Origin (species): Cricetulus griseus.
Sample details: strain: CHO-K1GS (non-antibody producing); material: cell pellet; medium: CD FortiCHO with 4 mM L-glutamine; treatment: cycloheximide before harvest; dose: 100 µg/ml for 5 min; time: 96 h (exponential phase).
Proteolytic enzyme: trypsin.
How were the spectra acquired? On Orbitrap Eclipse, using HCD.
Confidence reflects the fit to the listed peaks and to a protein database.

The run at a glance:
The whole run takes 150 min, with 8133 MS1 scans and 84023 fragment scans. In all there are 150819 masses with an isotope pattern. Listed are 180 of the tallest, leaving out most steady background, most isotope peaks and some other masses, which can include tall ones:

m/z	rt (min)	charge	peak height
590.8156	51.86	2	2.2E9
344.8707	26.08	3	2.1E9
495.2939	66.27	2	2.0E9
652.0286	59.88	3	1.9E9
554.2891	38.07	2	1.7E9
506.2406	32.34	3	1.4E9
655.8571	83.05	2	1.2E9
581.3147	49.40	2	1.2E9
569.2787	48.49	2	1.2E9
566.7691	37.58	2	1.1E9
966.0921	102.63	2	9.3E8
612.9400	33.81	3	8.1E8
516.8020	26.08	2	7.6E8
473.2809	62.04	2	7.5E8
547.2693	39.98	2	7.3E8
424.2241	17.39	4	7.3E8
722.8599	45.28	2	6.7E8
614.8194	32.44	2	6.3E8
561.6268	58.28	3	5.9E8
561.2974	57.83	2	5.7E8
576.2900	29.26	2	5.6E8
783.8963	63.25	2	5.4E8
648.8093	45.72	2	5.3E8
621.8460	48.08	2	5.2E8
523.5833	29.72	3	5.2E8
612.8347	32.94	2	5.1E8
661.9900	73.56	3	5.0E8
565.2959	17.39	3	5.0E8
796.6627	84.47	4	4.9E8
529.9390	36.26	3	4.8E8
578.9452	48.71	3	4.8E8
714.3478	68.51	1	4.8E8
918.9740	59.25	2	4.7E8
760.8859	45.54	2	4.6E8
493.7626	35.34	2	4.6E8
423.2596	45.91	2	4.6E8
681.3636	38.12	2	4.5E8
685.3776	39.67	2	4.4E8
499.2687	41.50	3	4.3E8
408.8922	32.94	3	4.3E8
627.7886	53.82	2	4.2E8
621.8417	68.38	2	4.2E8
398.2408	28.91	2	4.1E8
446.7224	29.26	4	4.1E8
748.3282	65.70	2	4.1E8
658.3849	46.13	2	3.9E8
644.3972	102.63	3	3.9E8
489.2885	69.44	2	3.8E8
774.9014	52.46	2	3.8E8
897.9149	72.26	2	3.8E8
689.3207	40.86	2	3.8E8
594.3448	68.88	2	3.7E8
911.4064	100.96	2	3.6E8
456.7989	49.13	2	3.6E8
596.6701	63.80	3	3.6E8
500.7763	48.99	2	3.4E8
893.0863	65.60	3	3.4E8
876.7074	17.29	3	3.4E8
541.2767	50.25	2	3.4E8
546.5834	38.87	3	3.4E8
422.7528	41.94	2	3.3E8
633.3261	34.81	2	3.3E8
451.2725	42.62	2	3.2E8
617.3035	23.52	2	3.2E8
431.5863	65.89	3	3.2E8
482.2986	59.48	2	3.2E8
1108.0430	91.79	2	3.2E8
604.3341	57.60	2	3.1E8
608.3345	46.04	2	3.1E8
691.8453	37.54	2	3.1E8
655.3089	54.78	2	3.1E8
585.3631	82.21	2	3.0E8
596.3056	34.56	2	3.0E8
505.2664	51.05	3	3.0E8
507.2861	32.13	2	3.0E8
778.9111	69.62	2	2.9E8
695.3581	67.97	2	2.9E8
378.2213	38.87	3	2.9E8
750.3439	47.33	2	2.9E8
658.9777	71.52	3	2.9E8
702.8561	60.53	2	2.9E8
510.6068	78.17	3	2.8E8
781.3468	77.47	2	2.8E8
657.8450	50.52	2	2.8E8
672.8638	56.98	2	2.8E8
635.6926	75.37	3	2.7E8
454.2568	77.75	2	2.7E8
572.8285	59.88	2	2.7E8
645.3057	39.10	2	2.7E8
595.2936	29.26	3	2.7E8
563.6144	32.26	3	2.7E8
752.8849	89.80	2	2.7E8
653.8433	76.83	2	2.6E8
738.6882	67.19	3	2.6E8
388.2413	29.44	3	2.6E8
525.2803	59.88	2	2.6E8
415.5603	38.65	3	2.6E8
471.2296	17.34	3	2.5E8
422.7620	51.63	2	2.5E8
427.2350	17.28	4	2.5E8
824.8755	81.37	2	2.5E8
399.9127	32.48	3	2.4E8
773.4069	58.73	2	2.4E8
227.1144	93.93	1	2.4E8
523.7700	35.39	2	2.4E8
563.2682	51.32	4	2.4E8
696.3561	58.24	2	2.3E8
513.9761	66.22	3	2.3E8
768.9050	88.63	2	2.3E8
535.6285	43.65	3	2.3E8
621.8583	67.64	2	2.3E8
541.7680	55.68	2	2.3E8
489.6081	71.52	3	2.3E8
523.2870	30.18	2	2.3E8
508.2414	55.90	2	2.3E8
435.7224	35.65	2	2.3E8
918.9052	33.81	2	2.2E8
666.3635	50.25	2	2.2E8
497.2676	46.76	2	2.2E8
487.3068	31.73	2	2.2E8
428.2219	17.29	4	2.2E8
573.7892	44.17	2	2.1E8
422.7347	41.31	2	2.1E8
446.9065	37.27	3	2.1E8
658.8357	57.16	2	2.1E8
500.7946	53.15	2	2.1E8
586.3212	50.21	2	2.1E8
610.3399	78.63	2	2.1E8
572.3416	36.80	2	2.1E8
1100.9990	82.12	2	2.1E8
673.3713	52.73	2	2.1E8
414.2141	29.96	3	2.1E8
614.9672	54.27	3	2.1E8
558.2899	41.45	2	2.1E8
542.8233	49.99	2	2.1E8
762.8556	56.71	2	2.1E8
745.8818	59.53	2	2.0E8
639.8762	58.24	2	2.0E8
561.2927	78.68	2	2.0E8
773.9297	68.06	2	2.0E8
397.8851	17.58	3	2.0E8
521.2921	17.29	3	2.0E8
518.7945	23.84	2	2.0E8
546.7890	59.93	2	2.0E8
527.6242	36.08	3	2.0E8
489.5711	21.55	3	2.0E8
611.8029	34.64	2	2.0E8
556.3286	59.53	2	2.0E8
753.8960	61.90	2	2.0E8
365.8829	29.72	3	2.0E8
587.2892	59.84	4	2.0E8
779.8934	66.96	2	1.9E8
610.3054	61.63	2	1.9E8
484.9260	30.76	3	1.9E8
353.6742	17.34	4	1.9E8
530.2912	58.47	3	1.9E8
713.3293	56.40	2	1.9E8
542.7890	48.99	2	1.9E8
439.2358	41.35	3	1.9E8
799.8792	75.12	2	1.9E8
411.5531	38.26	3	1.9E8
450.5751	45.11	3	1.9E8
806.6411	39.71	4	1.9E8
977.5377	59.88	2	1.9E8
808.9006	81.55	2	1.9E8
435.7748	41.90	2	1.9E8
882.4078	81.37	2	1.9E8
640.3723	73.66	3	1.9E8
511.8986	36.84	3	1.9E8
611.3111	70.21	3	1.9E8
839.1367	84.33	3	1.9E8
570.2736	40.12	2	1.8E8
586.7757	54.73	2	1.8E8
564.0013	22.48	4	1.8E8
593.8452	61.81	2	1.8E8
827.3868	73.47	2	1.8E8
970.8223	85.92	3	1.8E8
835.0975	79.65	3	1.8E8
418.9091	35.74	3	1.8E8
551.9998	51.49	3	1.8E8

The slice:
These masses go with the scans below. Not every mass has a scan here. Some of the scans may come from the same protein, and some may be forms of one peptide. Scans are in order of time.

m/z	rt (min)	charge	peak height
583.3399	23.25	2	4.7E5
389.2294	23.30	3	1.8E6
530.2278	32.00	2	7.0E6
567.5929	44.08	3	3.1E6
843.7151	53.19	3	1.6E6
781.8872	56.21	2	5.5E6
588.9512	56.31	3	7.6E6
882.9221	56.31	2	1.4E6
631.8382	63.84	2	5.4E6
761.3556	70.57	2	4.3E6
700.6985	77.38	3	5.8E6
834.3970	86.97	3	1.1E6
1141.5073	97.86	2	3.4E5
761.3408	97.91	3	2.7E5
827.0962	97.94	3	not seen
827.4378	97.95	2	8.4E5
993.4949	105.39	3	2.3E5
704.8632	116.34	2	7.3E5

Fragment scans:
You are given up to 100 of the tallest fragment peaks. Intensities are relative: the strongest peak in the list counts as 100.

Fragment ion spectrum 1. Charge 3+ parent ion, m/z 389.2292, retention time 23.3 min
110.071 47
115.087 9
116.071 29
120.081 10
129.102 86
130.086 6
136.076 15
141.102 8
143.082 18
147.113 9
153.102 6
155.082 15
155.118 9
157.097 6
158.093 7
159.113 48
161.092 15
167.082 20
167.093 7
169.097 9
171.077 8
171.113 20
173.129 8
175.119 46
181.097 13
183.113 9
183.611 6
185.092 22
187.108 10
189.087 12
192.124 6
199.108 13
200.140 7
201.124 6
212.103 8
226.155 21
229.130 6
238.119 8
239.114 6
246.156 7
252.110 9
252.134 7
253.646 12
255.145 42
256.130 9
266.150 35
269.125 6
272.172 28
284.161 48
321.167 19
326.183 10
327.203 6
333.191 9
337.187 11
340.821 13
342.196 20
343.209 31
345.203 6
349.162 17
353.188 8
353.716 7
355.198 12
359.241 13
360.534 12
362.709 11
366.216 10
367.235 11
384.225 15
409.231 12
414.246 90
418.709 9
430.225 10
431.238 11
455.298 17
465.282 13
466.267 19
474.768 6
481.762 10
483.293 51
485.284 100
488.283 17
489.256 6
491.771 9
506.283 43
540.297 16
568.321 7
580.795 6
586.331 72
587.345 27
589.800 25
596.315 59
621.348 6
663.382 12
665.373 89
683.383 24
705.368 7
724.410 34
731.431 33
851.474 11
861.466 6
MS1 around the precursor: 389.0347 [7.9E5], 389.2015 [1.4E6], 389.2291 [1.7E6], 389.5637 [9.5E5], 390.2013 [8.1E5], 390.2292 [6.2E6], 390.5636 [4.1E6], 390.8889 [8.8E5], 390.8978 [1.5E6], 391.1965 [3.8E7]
Ion assignments:
  175.12 y1 +R
  272.17 y2 +P
  343.21 y3 +A
  414.25 y4 +A
  485.28 y5 +A
  586.33 y6 +T
  683.38 y7 +P
  342.20 y7^2
  200.14 b2 +KA
  384.23 b4 +PS
  483.29 b5 +V
  158.09 y1-NH3
  255.15 y2-NH3
  326.18 y3-NH3
  568.32 y6-H2O
  665.37 y7-H2O
  333.19 y7-H2O^2
  851.47 y9-H2O
  474.77 y10-H2O^2
  183.11 b2-NH3
  366.22 b4-H2O
  183.61 b4-H2O^2
  465.28 b5-H2O
  466.27 b5-NH3
  663.38 b7-H2O
  455.30 a5
  238.12 APS-H2O internal
  256.13 APS internal
  266.15 PSV-H2O internal
  284.16 PSV internal
  355.20 APSV internal
Candidate: KAPSVPTAAAPR
Match confidence: 99%
Probable second peptide in the scan: STSVTDTHHVELAR, 4+, precursor 388.95. Ions: b2 189.09, y2 246.16, y3 359.24, y4 488.28, y6 724.41, y7 861.47

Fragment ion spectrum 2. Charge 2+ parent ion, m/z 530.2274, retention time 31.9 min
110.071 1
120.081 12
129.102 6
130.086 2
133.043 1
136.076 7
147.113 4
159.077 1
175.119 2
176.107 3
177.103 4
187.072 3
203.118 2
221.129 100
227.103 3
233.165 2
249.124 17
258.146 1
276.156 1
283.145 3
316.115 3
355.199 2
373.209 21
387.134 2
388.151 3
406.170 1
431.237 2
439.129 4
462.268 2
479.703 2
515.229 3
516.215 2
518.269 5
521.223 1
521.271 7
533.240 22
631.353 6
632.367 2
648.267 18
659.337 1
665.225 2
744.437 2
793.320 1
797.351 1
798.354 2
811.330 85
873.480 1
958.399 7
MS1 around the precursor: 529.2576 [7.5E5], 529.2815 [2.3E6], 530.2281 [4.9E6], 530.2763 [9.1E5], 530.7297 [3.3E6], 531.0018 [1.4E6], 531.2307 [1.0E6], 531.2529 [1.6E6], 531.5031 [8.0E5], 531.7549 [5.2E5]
Ion assignments:
  147.11 y1 +K
  276.16 y2 +E
  373.21 y3 +P
  533.24 y4 +C(+57.02)
  648.27 y5 +D
  811.33 y6 +Y
  406.17 y6^2
  958.40 y7 +F
  479.70 y7^2
  249.12 b2 +TF
  129.10 y1-H2O
  130.09 y1-NH3
  258.15 y2-H2O
  355.20 y3-H2O
  515.23 y4-H2O
  516.22 y4-NH3
  793.32 y6-H2O
  221.13 a2
  521.22 precursor-H2O^2
  227.10 PE internal
  387.13 C(+57.02)PE internal
  439.13 YDC(+57.02) internal
  120.08 immonium F
  133.04 immonium C(cam)
  136.08 immonium Y
Candidate: TFYDC(+57.02)PEK
Match confidence: 99%

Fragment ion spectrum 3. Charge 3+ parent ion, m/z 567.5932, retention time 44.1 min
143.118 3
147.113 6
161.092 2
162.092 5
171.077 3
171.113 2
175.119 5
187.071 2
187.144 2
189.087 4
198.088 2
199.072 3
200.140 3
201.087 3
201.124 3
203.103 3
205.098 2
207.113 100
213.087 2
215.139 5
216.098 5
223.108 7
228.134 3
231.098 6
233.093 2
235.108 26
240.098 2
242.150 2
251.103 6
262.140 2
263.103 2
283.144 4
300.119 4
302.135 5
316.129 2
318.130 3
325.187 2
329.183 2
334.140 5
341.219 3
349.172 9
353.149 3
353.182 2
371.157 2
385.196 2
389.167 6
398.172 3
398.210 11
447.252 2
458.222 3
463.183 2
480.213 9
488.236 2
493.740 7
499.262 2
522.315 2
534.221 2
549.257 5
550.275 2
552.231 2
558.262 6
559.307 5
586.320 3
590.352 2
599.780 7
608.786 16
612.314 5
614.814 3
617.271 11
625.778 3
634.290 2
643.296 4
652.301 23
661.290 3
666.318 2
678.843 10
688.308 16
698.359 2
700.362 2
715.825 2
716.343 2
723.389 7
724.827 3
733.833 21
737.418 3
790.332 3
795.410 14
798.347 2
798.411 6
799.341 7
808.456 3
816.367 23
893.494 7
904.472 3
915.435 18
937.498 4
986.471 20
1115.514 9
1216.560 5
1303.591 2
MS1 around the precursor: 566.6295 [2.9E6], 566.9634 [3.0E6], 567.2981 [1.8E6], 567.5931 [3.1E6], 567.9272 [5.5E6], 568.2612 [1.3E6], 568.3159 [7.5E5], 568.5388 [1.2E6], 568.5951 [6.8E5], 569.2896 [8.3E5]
Ion assignments:
  147.11 y1 +K
  262.14 y2 +D
  349.17 y3 +S
  480.21 y4 +M
  617.27 y5 +H
  688.31 y6 +A
  816.37 y7 +Q
  915.44 y8 +V
  458.22 y8^2
  986.47 y9 +A
  493.74 y9^2
  1115.51 y10 +E
  558.26 y10^2
  1216.56 y11 +T
  608.79 y11^2
  1303.59 y12 +S
  652.30 y12^2
  733.83 y13^2 +Y
  235.11 b2 +SF
  398.17 b3 +Y
  463.18 y4-NH3
  799.34 y7-NH3
  549.26 y10-H2O^2
  599.78 y11-H2O^2
  643.30 y12-H2O^2
  724.83 y13-H2O^2
  207.11 a2
  143.12 AV-CO internal
  161.09 ST-CO internal
  171.08 ST-H2O internal
  171.11 AV internal
  189.09 ST internal
  200.14 VQ-CO internal
  201.09 EA internal
  203.10 TE-CO internal
  213.09 TE-H2O internal
  223.11 YS-CO internal
  228.13 VQ internal
  231.10 TE internal
  233.09 YS-H2O internal
  251.10 YS internal
  300.12 STE-H2O internal
  302.14 TEA internal
  318.13 STE internal
  389.17 STEA internal
Candidate: SFYSTEAVQAHMSDK
Match confidence: 99%
Probable second peptide in the scan: KQTIDNSQGAYQEAFDISKK, 4+, precursor 568.54. Ions: b5 586.32, y5 590.35, b6 700.36, y6 737.42, y7 808.46, y8 937.50

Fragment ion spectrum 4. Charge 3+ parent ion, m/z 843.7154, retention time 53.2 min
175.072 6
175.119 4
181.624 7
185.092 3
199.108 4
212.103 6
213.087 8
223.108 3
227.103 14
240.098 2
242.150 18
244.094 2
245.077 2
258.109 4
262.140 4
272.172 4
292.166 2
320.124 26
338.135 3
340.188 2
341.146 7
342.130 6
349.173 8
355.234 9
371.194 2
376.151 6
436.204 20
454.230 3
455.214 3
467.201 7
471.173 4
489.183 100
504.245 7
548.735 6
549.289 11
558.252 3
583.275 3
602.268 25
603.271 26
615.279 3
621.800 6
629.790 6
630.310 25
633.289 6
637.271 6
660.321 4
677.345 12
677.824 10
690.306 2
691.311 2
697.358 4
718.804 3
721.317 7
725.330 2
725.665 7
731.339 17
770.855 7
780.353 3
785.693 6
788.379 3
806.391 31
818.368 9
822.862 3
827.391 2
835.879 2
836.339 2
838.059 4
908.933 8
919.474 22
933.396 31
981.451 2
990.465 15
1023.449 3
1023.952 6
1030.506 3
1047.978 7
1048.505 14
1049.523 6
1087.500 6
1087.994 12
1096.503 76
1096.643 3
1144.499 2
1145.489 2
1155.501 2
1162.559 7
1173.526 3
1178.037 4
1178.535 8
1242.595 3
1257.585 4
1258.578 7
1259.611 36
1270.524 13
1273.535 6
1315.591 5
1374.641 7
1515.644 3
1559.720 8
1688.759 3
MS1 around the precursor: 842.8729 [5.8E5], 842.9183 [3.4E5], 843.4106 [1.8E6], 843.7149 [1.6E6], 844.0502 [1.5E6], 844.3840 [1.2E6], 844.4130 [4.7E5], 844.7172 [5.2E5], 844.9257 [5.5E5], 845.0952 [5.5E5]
Ion assignments:
  262.14 y2 +DK
  349.17 y3 +S
  436.20 y4 +S
  549.29 y5 +L
  677.35 y6 +Q
  806.39 y7 +E
  919.47 y8 +I
  1162.56 y10 +NE
  1259.61 y11 +P
  630.31 y11^2
  1374.64 y12 +D
  1559.72 y14 +GQ
  1688.76 y15 +E
  908.93 y16^2 +K
  990.47 y17^2 +Y
  1047.98 y18^2 +D
  1096.50 y19^2 +P
  731.34 y19^3
  1178.04 y20^2 +Y
  785.69 y20^3
  175.07 b2 +SS
  338.14 b3 +Y
  1155.50 b10
  1270.52 b11 +D
  660.32 y6-NH3
  788.38 y7-H2O
  1030.51 y9-H2O
  1242.60 y11-NH3
  621.80 y11-NH3^2
  835.88 y15-H2O^2
  981.45 y17-H2O^2
  1087.50 y19-H2O^2
  1087.99 y19-NH3^2
  320.12 b3-H2O
  185.09 PD-CO internal
  212.10 PN internal
  213.09 PD internal
  240.10 EQ-H2O internal
  242.15 QL internal
  244.09 QD internal
  258.11 EQ internal
  292.17 YK internal
  341.15 QDP internal
  371.19 IEQ internal
  376.15 YPD internal
  454.23 PNEI internal
  504.25 PDYK internal
  583.28 PNEIE internal
  633.29 PDYKE internal
  690.31 PDYKEG internal
  1178.54 y20^2 13C
Candidate: SSYPDYKEGQDPNEIEQLSSDK
Match confidence: 99%

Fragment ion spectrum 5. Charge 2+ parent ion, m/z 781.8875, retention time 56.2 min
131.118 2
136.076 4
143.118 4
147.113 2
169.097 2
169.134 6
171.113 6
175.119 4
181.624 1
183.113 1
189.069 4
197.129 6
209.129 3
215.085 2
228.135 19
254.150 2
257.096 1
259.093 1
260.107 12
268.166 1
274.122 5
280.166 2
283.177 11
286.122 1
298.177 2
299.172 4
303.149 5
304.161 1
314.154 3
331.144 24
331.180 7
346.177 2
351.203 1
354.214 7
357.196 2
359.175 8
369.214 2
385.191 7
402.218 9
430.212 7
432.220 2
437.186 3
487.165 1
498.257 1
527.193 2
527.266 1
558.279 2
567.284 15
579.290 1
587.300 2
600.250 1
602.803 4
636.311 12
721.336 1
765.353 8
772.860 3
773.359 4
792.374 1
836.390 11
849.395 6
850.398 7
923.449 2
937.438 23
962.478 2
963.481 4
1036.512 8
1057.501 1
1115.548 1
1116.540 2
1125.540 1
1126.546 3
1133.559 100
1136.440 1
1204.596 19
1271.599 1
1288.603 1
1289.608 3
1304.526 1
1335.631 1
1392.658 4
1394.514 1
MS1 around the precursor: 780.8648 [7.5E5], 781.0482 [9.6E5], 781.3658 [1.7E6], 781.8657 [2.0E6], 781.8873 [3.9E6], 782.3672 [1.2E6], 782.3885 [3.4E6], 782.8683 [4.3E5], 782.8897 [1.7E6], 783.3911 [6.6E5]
Ion assignments:
  175.12 y1 +R
  304.16 y2 +E
  432.22 y3 +Q
  579.29 y4 +F
  636.31 y5 +G
  765.35 y6 +E
  836.39 y7 +A
  937.44 y8 +T
  1036.51 y9 +V
  1133.56 y10 +P
  567.28 y10^2
  1204.60 y11 +A
  602.80 y11^2
  1335.63 y12 +M
  1392.66 y13 +G
  171.11 b2 +VA
  228.14 b3 +G
  359.18 b4 +M
  430.21 b5 +A
  527.27 b6 +P
  1115.55 y10-H2O
  1116.54 y10-NH3
  558.28 y10-H2O^2
  143.12 a2
  331.18 a4
  402.22 a5
  169.10 AP internal
  169.13 PV-CO internal
  189.07 GM internal
  197.13 PV internal
  260.11 AGM internal
  268.17 APV internal
  280.17 PVT-H2O internal
  298.18 PVT internal
  331.14 AGMA internal
  369.21 APVT internal
  498.26 PVTAE internal
Candidate: VAGMAPVTAEGFQER
Match confidence: 99%
Probable second peptide in the scan: LC(+57.02)YYIGATDDAATK, 2+, precursor 781.36. Ions: y1 147.11, b2 274.12, b3 437.19, b4 600.25, y7 721.34, y8 792.37, y9 849.40, y10 962.48, y11 1125.54, y12 1288.60

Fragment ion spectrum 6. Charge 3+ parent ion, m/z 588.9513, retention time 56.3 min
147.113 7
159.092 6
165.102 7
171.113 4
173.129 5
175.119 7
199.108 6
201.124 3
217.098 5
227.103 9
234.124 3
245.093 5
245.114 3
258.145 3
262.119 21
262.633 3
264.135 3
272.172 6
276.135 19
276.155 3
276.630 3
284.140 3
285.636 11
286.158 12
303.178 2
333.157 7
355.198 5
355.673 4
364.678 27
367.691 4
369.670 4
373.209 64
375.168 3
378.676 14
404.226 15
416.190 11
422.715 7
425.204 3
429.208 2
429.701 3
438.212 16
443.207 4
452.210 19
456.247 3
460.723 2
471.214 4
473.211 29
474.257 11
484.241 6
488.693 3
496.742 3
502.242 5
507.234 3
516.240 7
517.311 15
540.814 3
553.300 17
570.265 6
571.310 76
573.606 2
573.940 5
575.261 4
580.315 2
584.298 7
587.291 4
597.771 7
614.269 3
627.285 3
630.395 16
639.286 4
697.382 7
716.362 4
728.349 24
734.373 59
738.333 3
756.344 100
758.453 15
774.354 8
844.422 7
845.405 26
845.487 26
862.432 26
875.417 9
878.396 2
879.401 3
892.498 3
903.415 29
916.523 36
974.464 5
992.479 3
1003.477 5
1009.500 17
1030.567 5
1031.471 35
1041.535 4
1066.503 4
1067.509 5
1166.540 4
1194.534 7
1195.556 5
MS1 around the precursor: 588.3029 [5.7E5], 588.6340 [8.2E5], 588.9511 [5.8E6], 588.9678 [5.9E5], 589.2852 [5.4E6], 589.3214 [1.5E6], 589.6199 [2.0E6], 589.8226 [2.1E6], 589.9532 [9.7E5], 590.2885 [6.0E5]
Ion assignments:
  147.11 y1 +K
  276.16 y2 +E
  373.21 y3 +P
  474.26 y4 +T
  571.31 y5 +P
  286.16 y5^2
  734.37 y6 +Y
  367.69 y6^2
  862.43 y7 +Q
  1009.50 y8 +F
  416.19 b4
  473.21 b5 +G
  570.27 b6 +P
  285.64 b6^2
  756.34 b7 +W
  378.68 b7^2
  903.42 b8 +F
  452.21 b8^2
  1031.47 b9 +Q
  516.24 b9^2
  1194.53 b10 +Y
  597.77 b10^2
  258.15 y2-H2O
  355.20 y3-H2O
  456.25 y4-H2O
  553.30 y5-H2O
  716.36 y6-H2O
  844.42 y7-H2O
  845.41 y7-NH3
  422.72 y7-H2O^2
  992.48 y8-NH3
  496.74 y8-NH3^2
  276.63 b6-H2O^2
  738.33 b7-H2O
  369.67 b7-H2O^2
  443.21 b8-H2O^2
  507.23 b9-H2O^2
  728.35 a7
  875.42 a8
  1003.48 a9
  1166.54 a10
  171.11 PT-CO internal
  199.11 PT internal
  227.10 PE internal
  276.14 FQ internal
  284.14 PW internal
  425.20 PTPE internal
  159.09 immonium W
Candidate: SRGDGPWFQYPTPEK
Match confidence: 99%
Probable second peptide in the scan: FNASQLITQR, 2+, precursor 589.32. Ions: y1 175.12, b2 262.12, y2 303.18, b3 333.16, y3 404.23, y4 517.31, y5 630.40, y6 758.45, y7 845.49, y8 916.52, y9 1030.57

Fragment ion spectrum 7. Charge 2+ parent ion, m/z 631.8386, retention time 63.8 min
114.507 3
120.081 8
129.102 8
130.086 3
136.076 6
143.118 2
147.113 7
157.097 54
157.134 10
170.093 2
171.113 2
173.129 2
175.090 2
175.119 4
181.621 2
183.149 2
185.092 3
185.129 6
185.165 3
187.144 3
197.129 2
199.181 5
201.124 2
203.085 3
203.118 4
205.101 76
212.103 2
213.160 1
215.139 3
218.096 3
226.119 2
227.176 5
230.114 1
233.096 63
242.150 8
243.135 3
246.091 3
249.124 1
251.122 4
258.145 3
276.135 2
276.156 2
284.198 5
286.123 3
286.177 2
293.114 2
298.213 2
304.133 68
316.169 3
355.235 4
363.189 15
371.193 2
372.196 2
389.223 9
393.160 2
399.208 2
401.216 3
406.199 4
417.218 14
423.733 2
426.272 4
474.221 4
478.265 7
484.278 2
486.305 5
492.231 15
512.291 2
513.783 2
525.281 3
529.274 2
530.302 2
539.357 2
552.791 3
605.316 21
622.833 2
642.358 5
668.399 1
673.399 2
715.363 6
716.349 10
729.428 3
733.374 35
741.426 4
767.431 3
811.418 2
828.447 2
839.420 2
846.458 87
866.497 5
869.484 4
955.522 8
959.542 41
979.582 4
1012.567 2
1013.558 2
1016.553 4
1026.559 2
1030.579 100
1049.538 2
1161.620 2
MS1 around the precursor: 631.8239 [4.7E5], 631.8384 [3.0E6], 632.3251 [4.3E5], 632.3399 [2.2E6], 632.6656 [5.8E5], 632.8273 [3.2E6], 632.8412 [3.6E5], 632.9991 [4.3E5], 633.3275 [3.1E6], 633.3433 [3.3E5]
Ion assignments:
  147.11 y1 +K
  276.16 y2 +E
  363.19 y3 +S
  492.23 y4 +E
  605.32 y5 +I
  733.37 y6 +Q
  846.46 y7 +L
  423.73 y7^2
  959.54 y8 +I
  1030.58 y9 +A
  1161.62 y10 +M
  233.10 b2 +TM
  304.13 b3 +A
  417.22 b4 +I
  530.30 b5 +L
  129.10 y1-H2O
  130.09 y1-NH3
  258.15 y2-H2O
  474.22 y4-H2O
  715.36 y6-H2O
  716.35 y6-NH3
  828.45 y7-H2O
  1012.57 y9-H2O
  1013.56 y9-NH3
  286.12 b3-H2O
  399.21 b4-H2O
  512.29 b5-H2O
  205.10 a2
  276.14 a3
  389.22 a4
  622.83 precursor-H2O^2
  157.13 AI-CO internal
  175.09 MA-CO internal
  185.13 AI internal
  199.18 IL-CO internal
  203.09 MA internal
  215.14 IE-CO internal
  227.18 IL internal
  242.15 LQ internal
  243.14 IE internal
  298.21 AIL internal
  316.17 MAI internal
  355.24 ILQ internal
  371.19 QIE internal
  426.27 AILQ internal
  484.28 LQIE internal
Candidate: TMAILQIESEK
Match confidence: 99%

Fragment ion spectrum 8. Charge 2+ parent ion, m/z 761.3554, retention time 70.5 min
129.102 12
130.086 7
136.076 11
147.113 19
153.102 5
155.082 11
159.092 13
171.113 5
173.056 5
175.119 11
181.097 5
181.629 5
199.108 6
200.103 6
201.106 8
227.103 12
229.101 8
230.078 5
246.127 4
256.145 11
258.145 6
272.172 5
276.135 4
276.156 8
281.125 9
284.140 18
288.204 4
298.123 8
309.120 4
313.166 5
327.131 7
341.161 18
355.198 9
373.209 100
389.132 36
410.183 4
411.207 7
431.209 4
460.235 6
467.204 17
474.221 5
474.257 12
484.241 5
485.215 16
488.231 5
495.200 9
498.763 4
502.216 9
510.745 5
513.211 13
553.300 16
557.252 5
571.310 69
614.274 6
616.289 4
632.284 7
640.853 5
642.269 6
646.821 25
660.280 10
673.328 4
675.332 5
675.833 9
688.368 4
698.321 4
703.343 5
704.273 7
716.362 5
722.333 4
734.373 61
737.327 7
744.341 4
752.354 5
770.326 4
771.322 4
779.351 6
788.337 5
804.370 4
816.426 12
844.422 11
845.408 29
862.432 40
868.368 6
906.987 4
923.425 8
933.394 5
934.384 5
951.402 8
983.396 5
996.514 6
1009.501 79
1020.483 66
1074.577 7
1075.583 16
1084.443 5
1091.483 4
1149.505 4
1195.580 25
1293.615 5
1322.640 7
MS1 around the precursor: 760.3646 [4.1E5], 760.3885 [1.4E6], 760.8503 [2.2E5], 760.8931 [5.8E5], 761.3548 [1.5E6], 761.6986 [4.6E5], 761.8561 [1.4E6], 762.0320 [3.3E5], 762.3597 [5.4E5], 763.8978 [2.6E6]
Against scan 6, the neutral mass is about 243.14 Da lighter. The peaks in common include that scan's y1, y2, y3, y4, y5, y6, y7 and y8. Moved by the same mass: that scan's b4 to 173.06 (b2 here), b5 to 230.08 (b3 here), b6 to 327.13 (b4 here), b7 to 513.21 (b5 here), b8 to 660.28 (b6 here).
Ion assignments:
  147.11 y1 +K
  276.16 y2 +E
  373.21 y3 +P
  474.26 y4 +T
  571.31 y5 +P
  734.37 y6 +Y
  862.43 y7 +Q
  1009.50 y8 +F
  1195.58 y9 +W
  646.82 y10^2 +P
  675.33 y11^2 +G
  173.06 b2 +GD
  230.08 b3 +G
  327.13 b4 +P
  513.21 b5 +W
  660.28 b6 +F
  788.34 b7 +Q
  951.40 b8 +Y
  1149.51 b10 +PT
  129.10 y1-H2O
  130.09 y1-NH3
  258.15 y2-H2O
  355.20 y3-H2O
  553.30 y5-H2O
  716.36 y6-H2O
  844.42 y7-H2O
  845.41 y7-NH3
  309.12 b4-H2O
  495.20 b5-H2O
  642.27 b6-H2O
  770.33 b7-H2O
  933.39 b8-H2O
  485.22 a5
  632.28 a6
  752.35 precursor-H2O^2
  155.08 GP internal
  171.11 PT-CO internal
  181.10 PT-H2O internal
  199.11 PT internal
  227.10 PE internal
  256.15 PW-CO internal
  276.14 FQ internal
  284.14 PW internal
  341.16 GPW internal
  431.21 PWF internal
  488.23 GPWF internal
  722.33 PWFQY internal
  136.08 immonium Y
  159.09 immonium W
  771.32 b7-H2O 13C
Candidate: GDGPWFQYPTPEK
Match confidence: 99%

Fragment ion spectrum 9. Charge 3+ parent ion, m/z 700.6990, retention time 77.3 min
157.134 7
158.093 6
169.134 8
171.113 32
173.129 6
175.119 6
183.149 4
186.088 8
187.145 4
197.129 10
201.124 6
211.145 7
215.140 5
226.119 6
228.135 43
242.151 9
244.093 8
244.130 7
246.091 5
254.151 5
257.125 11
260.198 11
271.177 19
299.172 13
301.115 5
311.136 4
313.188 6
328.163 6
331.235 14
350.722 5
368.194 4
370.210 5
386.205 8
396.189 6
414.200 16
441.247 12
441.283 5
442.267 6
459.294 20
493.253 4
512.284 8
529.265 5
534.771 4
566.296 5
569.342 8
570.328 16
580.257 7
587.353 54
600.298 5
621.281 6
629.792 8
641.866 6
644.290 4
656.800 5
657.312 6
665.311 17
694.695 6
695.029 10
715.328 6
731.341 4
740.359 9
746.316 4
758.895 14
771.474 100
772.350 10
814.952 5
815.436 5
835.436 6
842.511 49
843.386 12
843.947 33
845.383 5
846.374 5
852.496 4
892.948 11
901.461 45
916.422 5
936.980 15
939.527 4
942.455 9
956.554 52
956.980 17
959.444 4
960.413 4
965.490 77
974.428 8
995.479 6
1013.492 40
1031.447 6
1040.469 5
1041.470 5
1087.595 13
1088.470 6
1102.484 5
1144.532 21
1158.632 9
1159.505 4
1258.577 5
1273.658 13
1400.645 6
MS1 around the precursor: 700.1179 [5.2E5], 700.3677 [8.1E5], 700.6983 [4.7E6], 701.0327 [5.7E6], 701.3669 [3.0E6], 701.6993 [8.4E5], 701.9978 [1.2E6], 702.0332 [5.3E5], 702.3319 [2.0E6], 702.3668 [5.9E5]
Ion assignments:
  260.20 y2 +IK
  331.24 y3 +A
  459.29 y4 +Q
  587.35 y5 +Q
  350.72 y6^2 +I
  771.47 y7 +A
  842.51 y8 +A
  956.55 y9 +N
  1087.60 y10 +M
  1158.63 y11 +A
  1273.66 y12 +D
  758.90 y14^2 +DK
  815.44 y15^2 +L
  843.95 y16^2 +G
  901.46 y17^2 +D
  936.98 y18^2 +A
  965.49 y19^2 +G
  171.11 b2 +GL
  228.14 b3 +G
  299.17 b4 +A
  414.20 b5 +D
  942.46 b10
  1013.49 b11 +A
  1144.53 b12 +M
  1258.58 b13 +N
  629.79 b13^2
  665.31 b14^2 +A
  1400.65 b15 +A
  441.28 y4-H2O
  442.27 y4-NH3
  570.33 y5-NH3
  939.53 y9-NH3
  835.44 y16-NH3^2
  892.95 y17-NH3^2
  956.98 y19-NH3^2
  396.19 b5-H2O
  566.30 b7-H2O
  995.48 b11-H2O
  621.28 b13-NH3^2
  656.80 b14-NH3^2
  271.18 a4
  386.21 a5
  694.70 precursor-H2O^3
  695.03 precursor-NH3^3
  158.09 NA-CO internal
  186.09 NA internal
  242.15 IQ internal
  244.09 GAD internal
  244.13 DK internal
  246.09 MN internal
  257.13 QQ internal
  301.12 GADG internal
  313.19 AIQ internal
  328.16 QQA internal
  370.21 IQQ internal
  441.25 AIQQ internal
Candidate: GLGADGLDKDAMNAAIQQAIK
Match confidence: 99%

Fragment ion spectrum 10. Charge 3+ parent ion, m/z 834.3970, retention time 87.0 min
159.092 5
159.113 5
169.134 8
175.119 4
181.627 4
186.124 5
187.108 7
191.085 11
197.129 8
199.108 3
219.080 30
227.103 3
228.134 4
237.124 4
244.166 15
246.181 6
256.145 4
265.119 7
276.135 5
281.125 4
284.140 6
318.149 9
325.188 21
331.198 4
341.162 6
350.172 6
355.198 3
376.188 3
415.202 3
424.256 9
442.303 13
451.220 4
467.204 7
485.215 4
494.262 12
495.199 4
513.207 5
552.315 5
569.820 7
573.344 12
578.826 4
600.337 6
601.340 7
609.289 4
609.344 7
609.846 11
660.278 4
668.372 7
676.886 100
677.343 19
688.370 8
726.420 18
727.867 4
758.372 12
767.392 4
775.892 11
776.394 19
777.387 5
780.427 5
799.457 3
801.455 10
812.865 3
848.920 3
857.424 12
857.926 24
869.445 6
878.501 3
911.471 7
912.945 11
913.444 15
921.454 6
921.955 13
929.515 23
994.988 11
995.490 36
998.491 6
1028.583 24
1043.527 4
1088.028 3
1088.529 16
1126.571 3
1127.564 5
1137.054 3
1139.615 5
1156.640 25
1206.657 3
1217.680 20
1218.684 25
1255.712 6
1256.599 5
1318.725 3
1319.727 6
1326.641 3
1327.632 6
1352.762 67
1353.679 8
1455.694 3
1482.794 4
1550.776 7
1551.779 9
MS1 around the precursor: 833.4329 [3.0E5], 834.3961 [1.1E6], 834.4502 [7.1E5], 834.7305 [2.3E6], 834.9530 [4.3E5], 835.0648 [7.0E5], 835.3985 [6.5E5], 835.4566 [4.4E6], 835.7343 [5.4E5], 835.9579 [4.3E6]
Against scan 8, this peptide measures about 979.47 Da heavier. Recurring here: scan 8's b5 and b6. Shifted by that mass: that scan's y1 to 1126.57 (y9 here), y5 to 1550.78 (y13 here).
Ion assignments:
  244.17 y2 +PK
  331.20 y3 +S
  494.26 y4 +Y
  609.29 y5 +D
  869.45 y7 +FI
  998.49 y8 +E
  1126.57 y9 +K
  1550.78 y13
  775.89 y13^2
  857.42 y14^2 +Y
  921.45 y15^2 +Q
  994.99 y16^2 +F
  1088.03 y17^2 +W
  513.21 b5
  660.28 b6 +F
  912.95 y15-NH3^2
  495.20 b5-H2O
  485.22 a5
  159.09 immonium W
  776.39 y13^2 13C
  857.93 y14^2 13C
  913.44 y15-NH3^2 13C
  921.96 y15^2 13C
  1551.78 y13 13C
Candidate: GDGPWFQYPTPEKEFIDYSPK
Match confidence: 90%

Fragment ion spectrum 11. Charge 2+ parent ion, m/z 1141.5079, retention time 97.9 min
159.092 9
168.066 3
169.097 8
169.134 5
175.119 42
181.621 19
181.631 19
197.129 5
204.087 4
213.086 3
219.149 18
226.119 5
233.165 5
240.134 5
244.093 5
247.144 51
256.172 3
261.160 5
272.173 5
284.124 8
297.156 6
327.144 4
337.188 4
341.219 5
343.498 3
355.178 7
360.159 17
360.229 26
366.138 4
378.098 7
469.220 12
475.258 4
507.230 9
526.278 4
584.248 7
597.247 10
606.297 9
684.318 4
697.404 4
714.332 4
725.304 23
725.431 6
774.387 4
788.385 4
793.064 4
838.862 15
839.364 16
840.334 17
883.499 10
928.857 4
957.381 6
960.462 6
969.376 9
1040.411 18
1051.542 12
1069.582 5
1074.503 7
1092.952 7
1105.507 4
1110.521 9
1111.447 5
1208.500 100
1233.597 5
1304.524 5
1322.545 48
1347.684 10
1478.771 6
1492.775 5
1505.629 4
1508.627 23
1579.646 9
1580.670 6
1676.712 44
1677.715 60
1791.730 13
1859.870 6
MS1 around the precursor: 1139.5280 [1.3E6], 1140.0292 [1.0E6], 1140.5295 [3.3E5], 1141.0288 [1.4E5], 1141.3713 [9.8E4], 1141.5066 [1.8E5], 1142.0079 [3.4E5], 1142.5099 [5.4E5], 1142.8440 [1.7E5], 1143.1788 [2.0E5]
Ion assignments:
  175.12 y1 +R
  597.25 y4 +C(+57.02)FD
  725.30 y5 +Q
  840.33 y6 +D
  969.38 y7 +E
  1040.41 y8 +A
  1111.45 y9 +A
  1208.50 y10 +P
  1322.55 y11 +N
  1508.63 y12 +W
  1676.71 y14 +PA
  838.86 y14^2
  1791.73 y15 +D
  247.14 b2 +VF
  360.23 b3 +L
  606.30 b5 +MD
  774.39 b7 +PA
  960.46 b8 +W
  1074.50 b9 +N
  1304.52 y11-H2O
  219.15 a2
  169.10 PA internal
  213.09 DP internal
  233.17 FL-CO internal
  240.13 PAA internal
  244.09 DQ internal
  261.16 FL internal
  284.12 DPA internal
  355.18 PAW internal
  360.16 LMD internal
  469.22 PAWN internal
  507.23 FLMD internal
  159.09 immonium W
  839.36 y14^2 13C
  1677.72 y14 13C
Candidate: VFLMDPAWNPAAEDQC(+57.02)FDR
Match confidence: 99%

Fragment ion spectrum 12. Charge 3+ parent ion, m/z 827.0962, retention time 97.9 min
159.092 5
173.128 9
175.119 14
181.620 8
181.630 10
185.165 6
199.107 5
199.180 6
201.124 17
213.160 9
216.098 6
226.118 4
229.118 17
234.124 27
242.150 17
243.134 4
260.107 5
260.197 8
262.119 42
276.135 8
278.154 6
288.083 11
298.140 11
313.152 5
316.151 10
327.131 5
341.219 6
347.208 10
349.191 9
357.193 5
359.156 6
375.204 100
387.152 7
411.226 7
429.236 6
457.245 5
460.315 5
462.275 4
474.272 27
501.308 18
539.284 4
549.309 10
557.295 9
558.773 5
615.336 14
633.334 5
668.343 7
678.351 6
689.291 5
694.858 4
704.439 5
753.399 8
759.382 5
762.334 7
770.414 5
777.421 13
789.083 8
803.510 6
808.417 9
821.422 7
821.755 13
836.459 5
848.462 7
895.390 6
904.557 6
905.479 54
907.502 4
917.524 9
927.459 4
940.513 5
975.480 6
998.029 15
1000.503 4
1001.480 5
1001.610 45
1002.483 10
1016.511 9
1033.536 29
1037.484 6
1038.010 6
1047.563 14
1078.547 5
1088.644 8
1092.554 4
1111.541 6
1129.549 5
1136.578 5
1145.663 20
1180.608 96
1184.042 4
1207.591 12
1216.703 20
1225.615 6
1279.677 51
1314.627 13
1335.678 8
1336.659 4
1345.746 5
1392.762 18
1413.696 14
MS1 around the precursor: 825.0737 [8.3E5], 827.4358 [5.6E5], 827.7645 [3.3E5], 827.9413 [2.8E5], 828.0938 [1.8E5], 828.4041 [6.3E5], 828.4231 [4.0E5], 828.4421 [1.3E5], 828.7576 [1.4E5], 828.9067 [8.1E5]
Ion assignments:
  260.20 y2 +LK
  460.32 y4 +LS
  704.44 y6 +ML
  803.51 y7 +V
  904.56 y8 +T
  1001.61 y9 +P
  501.31 y9^2
  1088.64 y10 +S
  1145.66 y11 +G
  1216.70 y12 +A
  1345.75 y13 +E
  229.12 b2 +VE
  316.15 b3 +S
  429.24 b4 +I
  557.30 b5 +Q
  298.14 b3-H2O
  411.23 b4-H2O
  539.28 b5-H2O
  201.12 a2
  821.42 precursor-NH3^3
  821.76 precursor-NH3^3 13C
Candidate: VESIQSFQNTEAGSPTVMLLSLK
Match confidence: 99%

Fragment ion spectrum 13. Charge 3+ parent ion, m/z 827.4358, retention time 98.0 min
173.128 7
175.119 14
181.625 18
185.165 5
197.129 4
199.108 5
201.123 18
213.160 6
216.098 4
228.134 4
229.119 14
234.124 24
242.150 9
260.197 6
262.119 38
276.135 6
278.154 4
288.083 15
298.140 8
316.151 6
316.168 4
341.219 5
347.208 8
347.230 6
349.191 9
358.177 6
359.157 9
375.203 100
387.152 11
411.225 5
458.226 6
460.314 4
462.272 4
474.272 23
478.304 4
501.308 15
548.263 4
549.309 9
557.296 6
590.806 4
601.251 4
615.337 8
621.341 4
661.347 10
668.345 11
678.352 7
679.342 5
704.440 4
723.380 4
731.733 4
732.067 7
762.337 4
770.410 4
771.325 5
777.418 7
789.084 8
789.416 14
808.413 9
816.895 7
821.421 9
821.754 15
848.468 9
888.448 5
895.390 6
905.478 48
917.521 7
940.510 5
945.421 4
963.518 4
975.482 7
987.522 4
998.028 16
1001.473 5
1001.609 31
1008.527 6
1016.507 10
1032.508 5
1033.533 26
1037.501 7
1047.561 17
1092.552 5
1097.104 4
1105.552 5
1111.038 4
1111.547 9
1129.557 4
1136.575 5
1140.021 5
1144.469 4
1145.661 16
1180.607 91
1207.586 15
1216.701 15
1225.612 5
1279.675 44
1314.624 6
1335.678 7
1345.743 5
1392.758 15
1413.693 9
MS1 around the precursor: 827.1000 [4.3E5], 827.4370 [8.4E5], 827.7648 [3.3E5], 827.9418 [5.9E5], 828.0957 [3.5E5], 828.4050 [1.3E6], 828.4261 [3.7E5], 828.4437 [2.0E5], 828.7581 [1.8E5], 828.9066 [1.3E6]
Ion assignments:
  260.20 y2 +LK
  347.23 y3 +S
  460.31 y4 +L
  704.44 y6 +ML
  1001.61 y9 +PTV
  501.31 y9^2
  1145.66 y11 +GS
  1216.70 y12 +A
  1345.74 y13 +E
  229.12 b2 +VE
  316.15 b3 +S
  557.30 b5 +IQ
  298.14 b3-H2O
  411.23 b4-H2O
  201.12 a2
  821.42 precursor-NH3^3
  821.75 precursor-NH3^3 13C
Candidate: VESIQSFQNTEAGSPTVMLLSLK isolated at M+1
Match confidence: 98%

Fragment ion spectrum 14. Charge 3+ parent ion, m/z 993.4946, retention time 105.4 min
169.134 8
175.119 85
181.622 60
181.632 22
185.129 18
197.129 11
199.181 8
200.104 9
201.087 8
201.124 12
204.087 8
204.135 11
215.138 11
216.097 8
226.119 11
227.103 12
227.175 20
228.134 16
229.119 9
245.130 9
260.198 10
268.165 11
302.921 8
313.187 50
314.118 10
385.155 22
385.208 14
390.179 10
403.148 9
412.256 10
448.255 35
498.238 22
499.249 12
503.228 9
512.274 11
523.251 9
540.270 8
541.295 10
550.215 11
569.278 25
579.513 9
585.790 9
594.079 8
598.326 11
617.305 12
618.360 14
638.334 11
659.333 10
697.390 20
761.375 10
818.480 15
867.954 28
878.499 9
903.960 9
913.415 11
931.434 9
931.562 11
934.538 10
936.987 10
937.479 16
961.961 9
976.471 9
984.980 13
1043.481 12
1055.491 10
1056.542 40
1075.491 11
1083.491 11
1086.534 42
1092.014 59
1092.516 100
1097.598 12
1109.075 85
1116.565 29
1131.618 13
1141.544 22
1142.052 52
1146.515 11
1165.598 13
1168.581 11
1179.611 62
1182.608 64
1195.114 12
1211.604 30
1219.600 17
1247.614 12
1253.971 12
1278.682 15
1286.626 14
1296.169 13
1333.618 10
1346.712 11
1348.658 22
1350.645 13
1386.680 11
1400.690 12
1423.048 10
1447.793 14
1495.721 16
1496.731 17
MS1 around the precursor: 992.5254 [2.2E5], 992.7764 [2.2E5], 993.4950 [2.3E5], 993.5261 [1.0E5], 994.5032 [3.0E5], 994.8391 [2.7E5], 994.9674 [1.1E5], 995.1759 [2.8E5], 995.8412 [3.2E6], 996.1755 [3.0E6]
Ion assignments:
  204.14 y2 +GK
  638.33 y5 +TFW
  1116.57 y9
  1247.61 y10 +M
  1348.66 y11 +T
  1495.72 y12 +F
  961.96 y17^2
  1043.48 y18^2 +Y
  1092.01 y19^2 +P
  1141.54 y20^2 +V
  1219.60 y22^2 +GV
  185.13 b2 +LA
  313.19 b3 +Q
  412.26 b4 +V
  541.30 b5 +E
  598.33 b6 +G
  697.39 b7 +V
  1083.49 y19-NH3^2
  1286.63 b24-NH3^2
  1092.52 y19^2 13C
  1142.05 y20^2 13C
  1496.73 y12 13C
Candidate: LAQVEGVVPYGANNAFTMPLHMTFWGK
Match confidence: 99%

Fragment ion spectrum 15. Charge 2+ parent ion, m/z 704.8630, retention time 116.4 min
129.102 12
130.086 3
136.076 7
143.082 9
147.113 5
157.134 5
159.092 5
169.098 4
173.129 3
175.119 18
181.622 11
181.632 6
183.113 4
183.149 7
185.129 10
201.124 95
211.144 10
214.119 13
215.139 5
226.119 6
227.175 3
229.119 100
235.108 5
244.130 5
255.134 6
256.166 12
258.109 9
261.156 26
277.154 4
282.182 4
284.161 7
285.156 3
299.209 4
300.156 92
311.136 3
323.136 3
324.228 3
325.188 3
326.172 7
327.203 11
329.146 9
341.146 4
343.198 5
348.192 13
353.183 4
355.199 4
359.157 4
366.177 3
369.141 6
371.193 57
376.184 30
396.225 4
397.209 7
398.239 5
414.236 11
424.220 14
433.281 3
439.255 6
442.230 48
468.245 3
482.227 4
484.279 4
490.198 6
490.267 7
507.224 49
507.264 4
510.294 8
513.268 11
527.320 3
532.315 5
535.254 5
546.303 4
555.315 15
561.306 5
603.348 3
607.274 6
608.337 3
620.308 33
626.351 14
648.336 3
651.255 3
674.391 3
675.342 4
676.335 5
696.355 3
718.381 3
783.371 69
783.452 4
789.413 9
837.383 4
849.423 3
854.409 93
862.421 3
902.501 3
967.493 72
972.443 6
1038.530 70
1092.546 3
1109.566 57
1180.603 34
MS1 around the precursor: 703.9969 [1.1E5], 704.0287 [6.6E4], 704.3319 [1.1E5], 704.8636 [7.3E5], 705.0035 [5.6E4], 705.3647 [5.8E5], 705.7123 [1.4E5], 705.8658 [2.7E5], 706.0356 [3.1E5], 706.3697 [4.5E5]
Ion assignments:
  147.11 y1 +K
  261.16 y2 +N
  376.18 y3 +D
  507.22 y4 +M
  620.31 y5 +I
  783.37 y6 +Y
  854.41 y7 +A
  967.49 y8 +L
  1038.53 y9 +A
  1109.57 y10 +A
  1180.60 y11 +A
  229.12 b2 +DL
  300.16 b3 +A
  371.19 b4 +A
  442.23 b5 +A
  555.32 b6 +L
  626.35 b7 +A
  789.41 b8 +Y
  902.50 b9 +I
  129.10 y1-H2O
  130.09 y1-NH3
  244.13 y2-NH3
  359.16 y3-NH3
  490.20 y4-NH3
  837.38 y7-NH3
  1092.55 y10-NH3
  353.18 b4-H2O
  424.22 b5-H2O
  608.34 b7-H2O
  201.12 a2
  343.20 a4
  414.24 a5
  527.32 a6
  696.36 precursor-NH3^2
  143.08 AA internal
  157.13 LA-CO internal
  185.13 LA internal
  214.12 AAA internal
  235.11 AY internal
  256.17 LAA internal
  277.15 YI internal
  327.20 LAAA internal
  348.19 LAY internal
  136.08 immonium Y
Candidate: DLAAALAYIMDNK
Match confidence: 99%

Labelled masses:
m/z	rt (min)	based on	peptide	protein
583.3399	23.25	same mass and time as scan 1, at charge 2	KAPSVPTAAAPR	Cytoplasmic 60S subunit biogenesis factor ZNF622 (A0A061IK39)
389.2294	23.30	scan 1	KAPSVPTAAAPR	Cytoplasmic 60S subunit biogenesis factor ZNF622 (A0A061IK39)
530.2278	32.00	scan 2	TFYDC(+57.02)PEK	Ndufb5
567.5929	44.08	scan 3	SFYSTEAVQAHMSDK	Cytoplasmic 60S subunit biogenesis factor ZNF622 (A0A061IK39)
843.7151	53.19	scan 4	SSYPDYKEGQDPNEIEQLSSDK	Cytoplasmic 60S subunit biogenesis factor ZNF622 (A0A061IK39)
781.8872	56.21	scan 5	VAGMAPVTAEGFQER	Cytoplasmic 60S subunit biogenesis factor ZNF622 (A0A061IK39)
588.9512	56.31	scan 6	SRGDGPWFQYPTPEK	Ndufb5
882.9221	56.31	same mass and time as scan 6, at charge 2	SRGDGPWFQYPTPEK	Ndufb5
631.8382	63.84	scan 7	TMAILQIESEK	Ndufb5
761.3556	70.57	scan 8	GDGPWFQYPTPEK	Ndufb5
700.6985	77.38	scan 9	GLGADGLDKDAMNAAIQQAIK	Cytoplasmic 60S subunit biogenesis factor ZNF622 (A0A061IK39)
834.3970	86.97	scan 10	GDGPWFQYPTPEKEFIDYSPK	Ndufb5
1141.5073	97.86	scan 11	VFLMDPAWNPAAEDQC(+57.02)FDR	Hltf
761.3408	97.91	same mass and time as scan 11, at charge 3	VFLMDPAWNPAAEDQC(+57.02)FDR	Hltf
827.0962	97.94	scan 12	VESIQSFQNTEAGSPTVMLLSLK	Hltf
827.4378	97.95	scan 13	VESIQSFQNTEAGSPTVMLLSLK isolated at M+1	Hltf
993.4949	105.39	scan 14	LAQVEGVVPYGANNAFTMPLHMTFWGK	Hltf
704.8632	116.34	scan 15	DLAAALAYIMDNK	Hltf

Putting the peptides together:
- Scans 1, 3, 4, 5 and 9: 5 peptides of Cytoplasmic 60S subunit biogenesis factor ZNF622 (H671_2g5611, A0A061IK39). These scans cover residues 36-50, 119-139, 148-159, 315-329 and 352-373 of its 519 residues.
- Scans 2, 6, 7, 8 and 10: 5 peptides of NADH dehydrogenase [ubiquinone] 1 beta subcomplex subunit 5, mitochondrial (Ndufb5, G3I1D5). These scans cover residues 124-131, 136-146 and 162-184 of its 189 residues.
- Scans 11, 12, 13, 14 and 15: 4 peptides of Helicase-like transcription factor (Hltf, A0A8C2LVD8). These scans cover residues 114-153, 888-910 and 924-942 of its 1006 residues.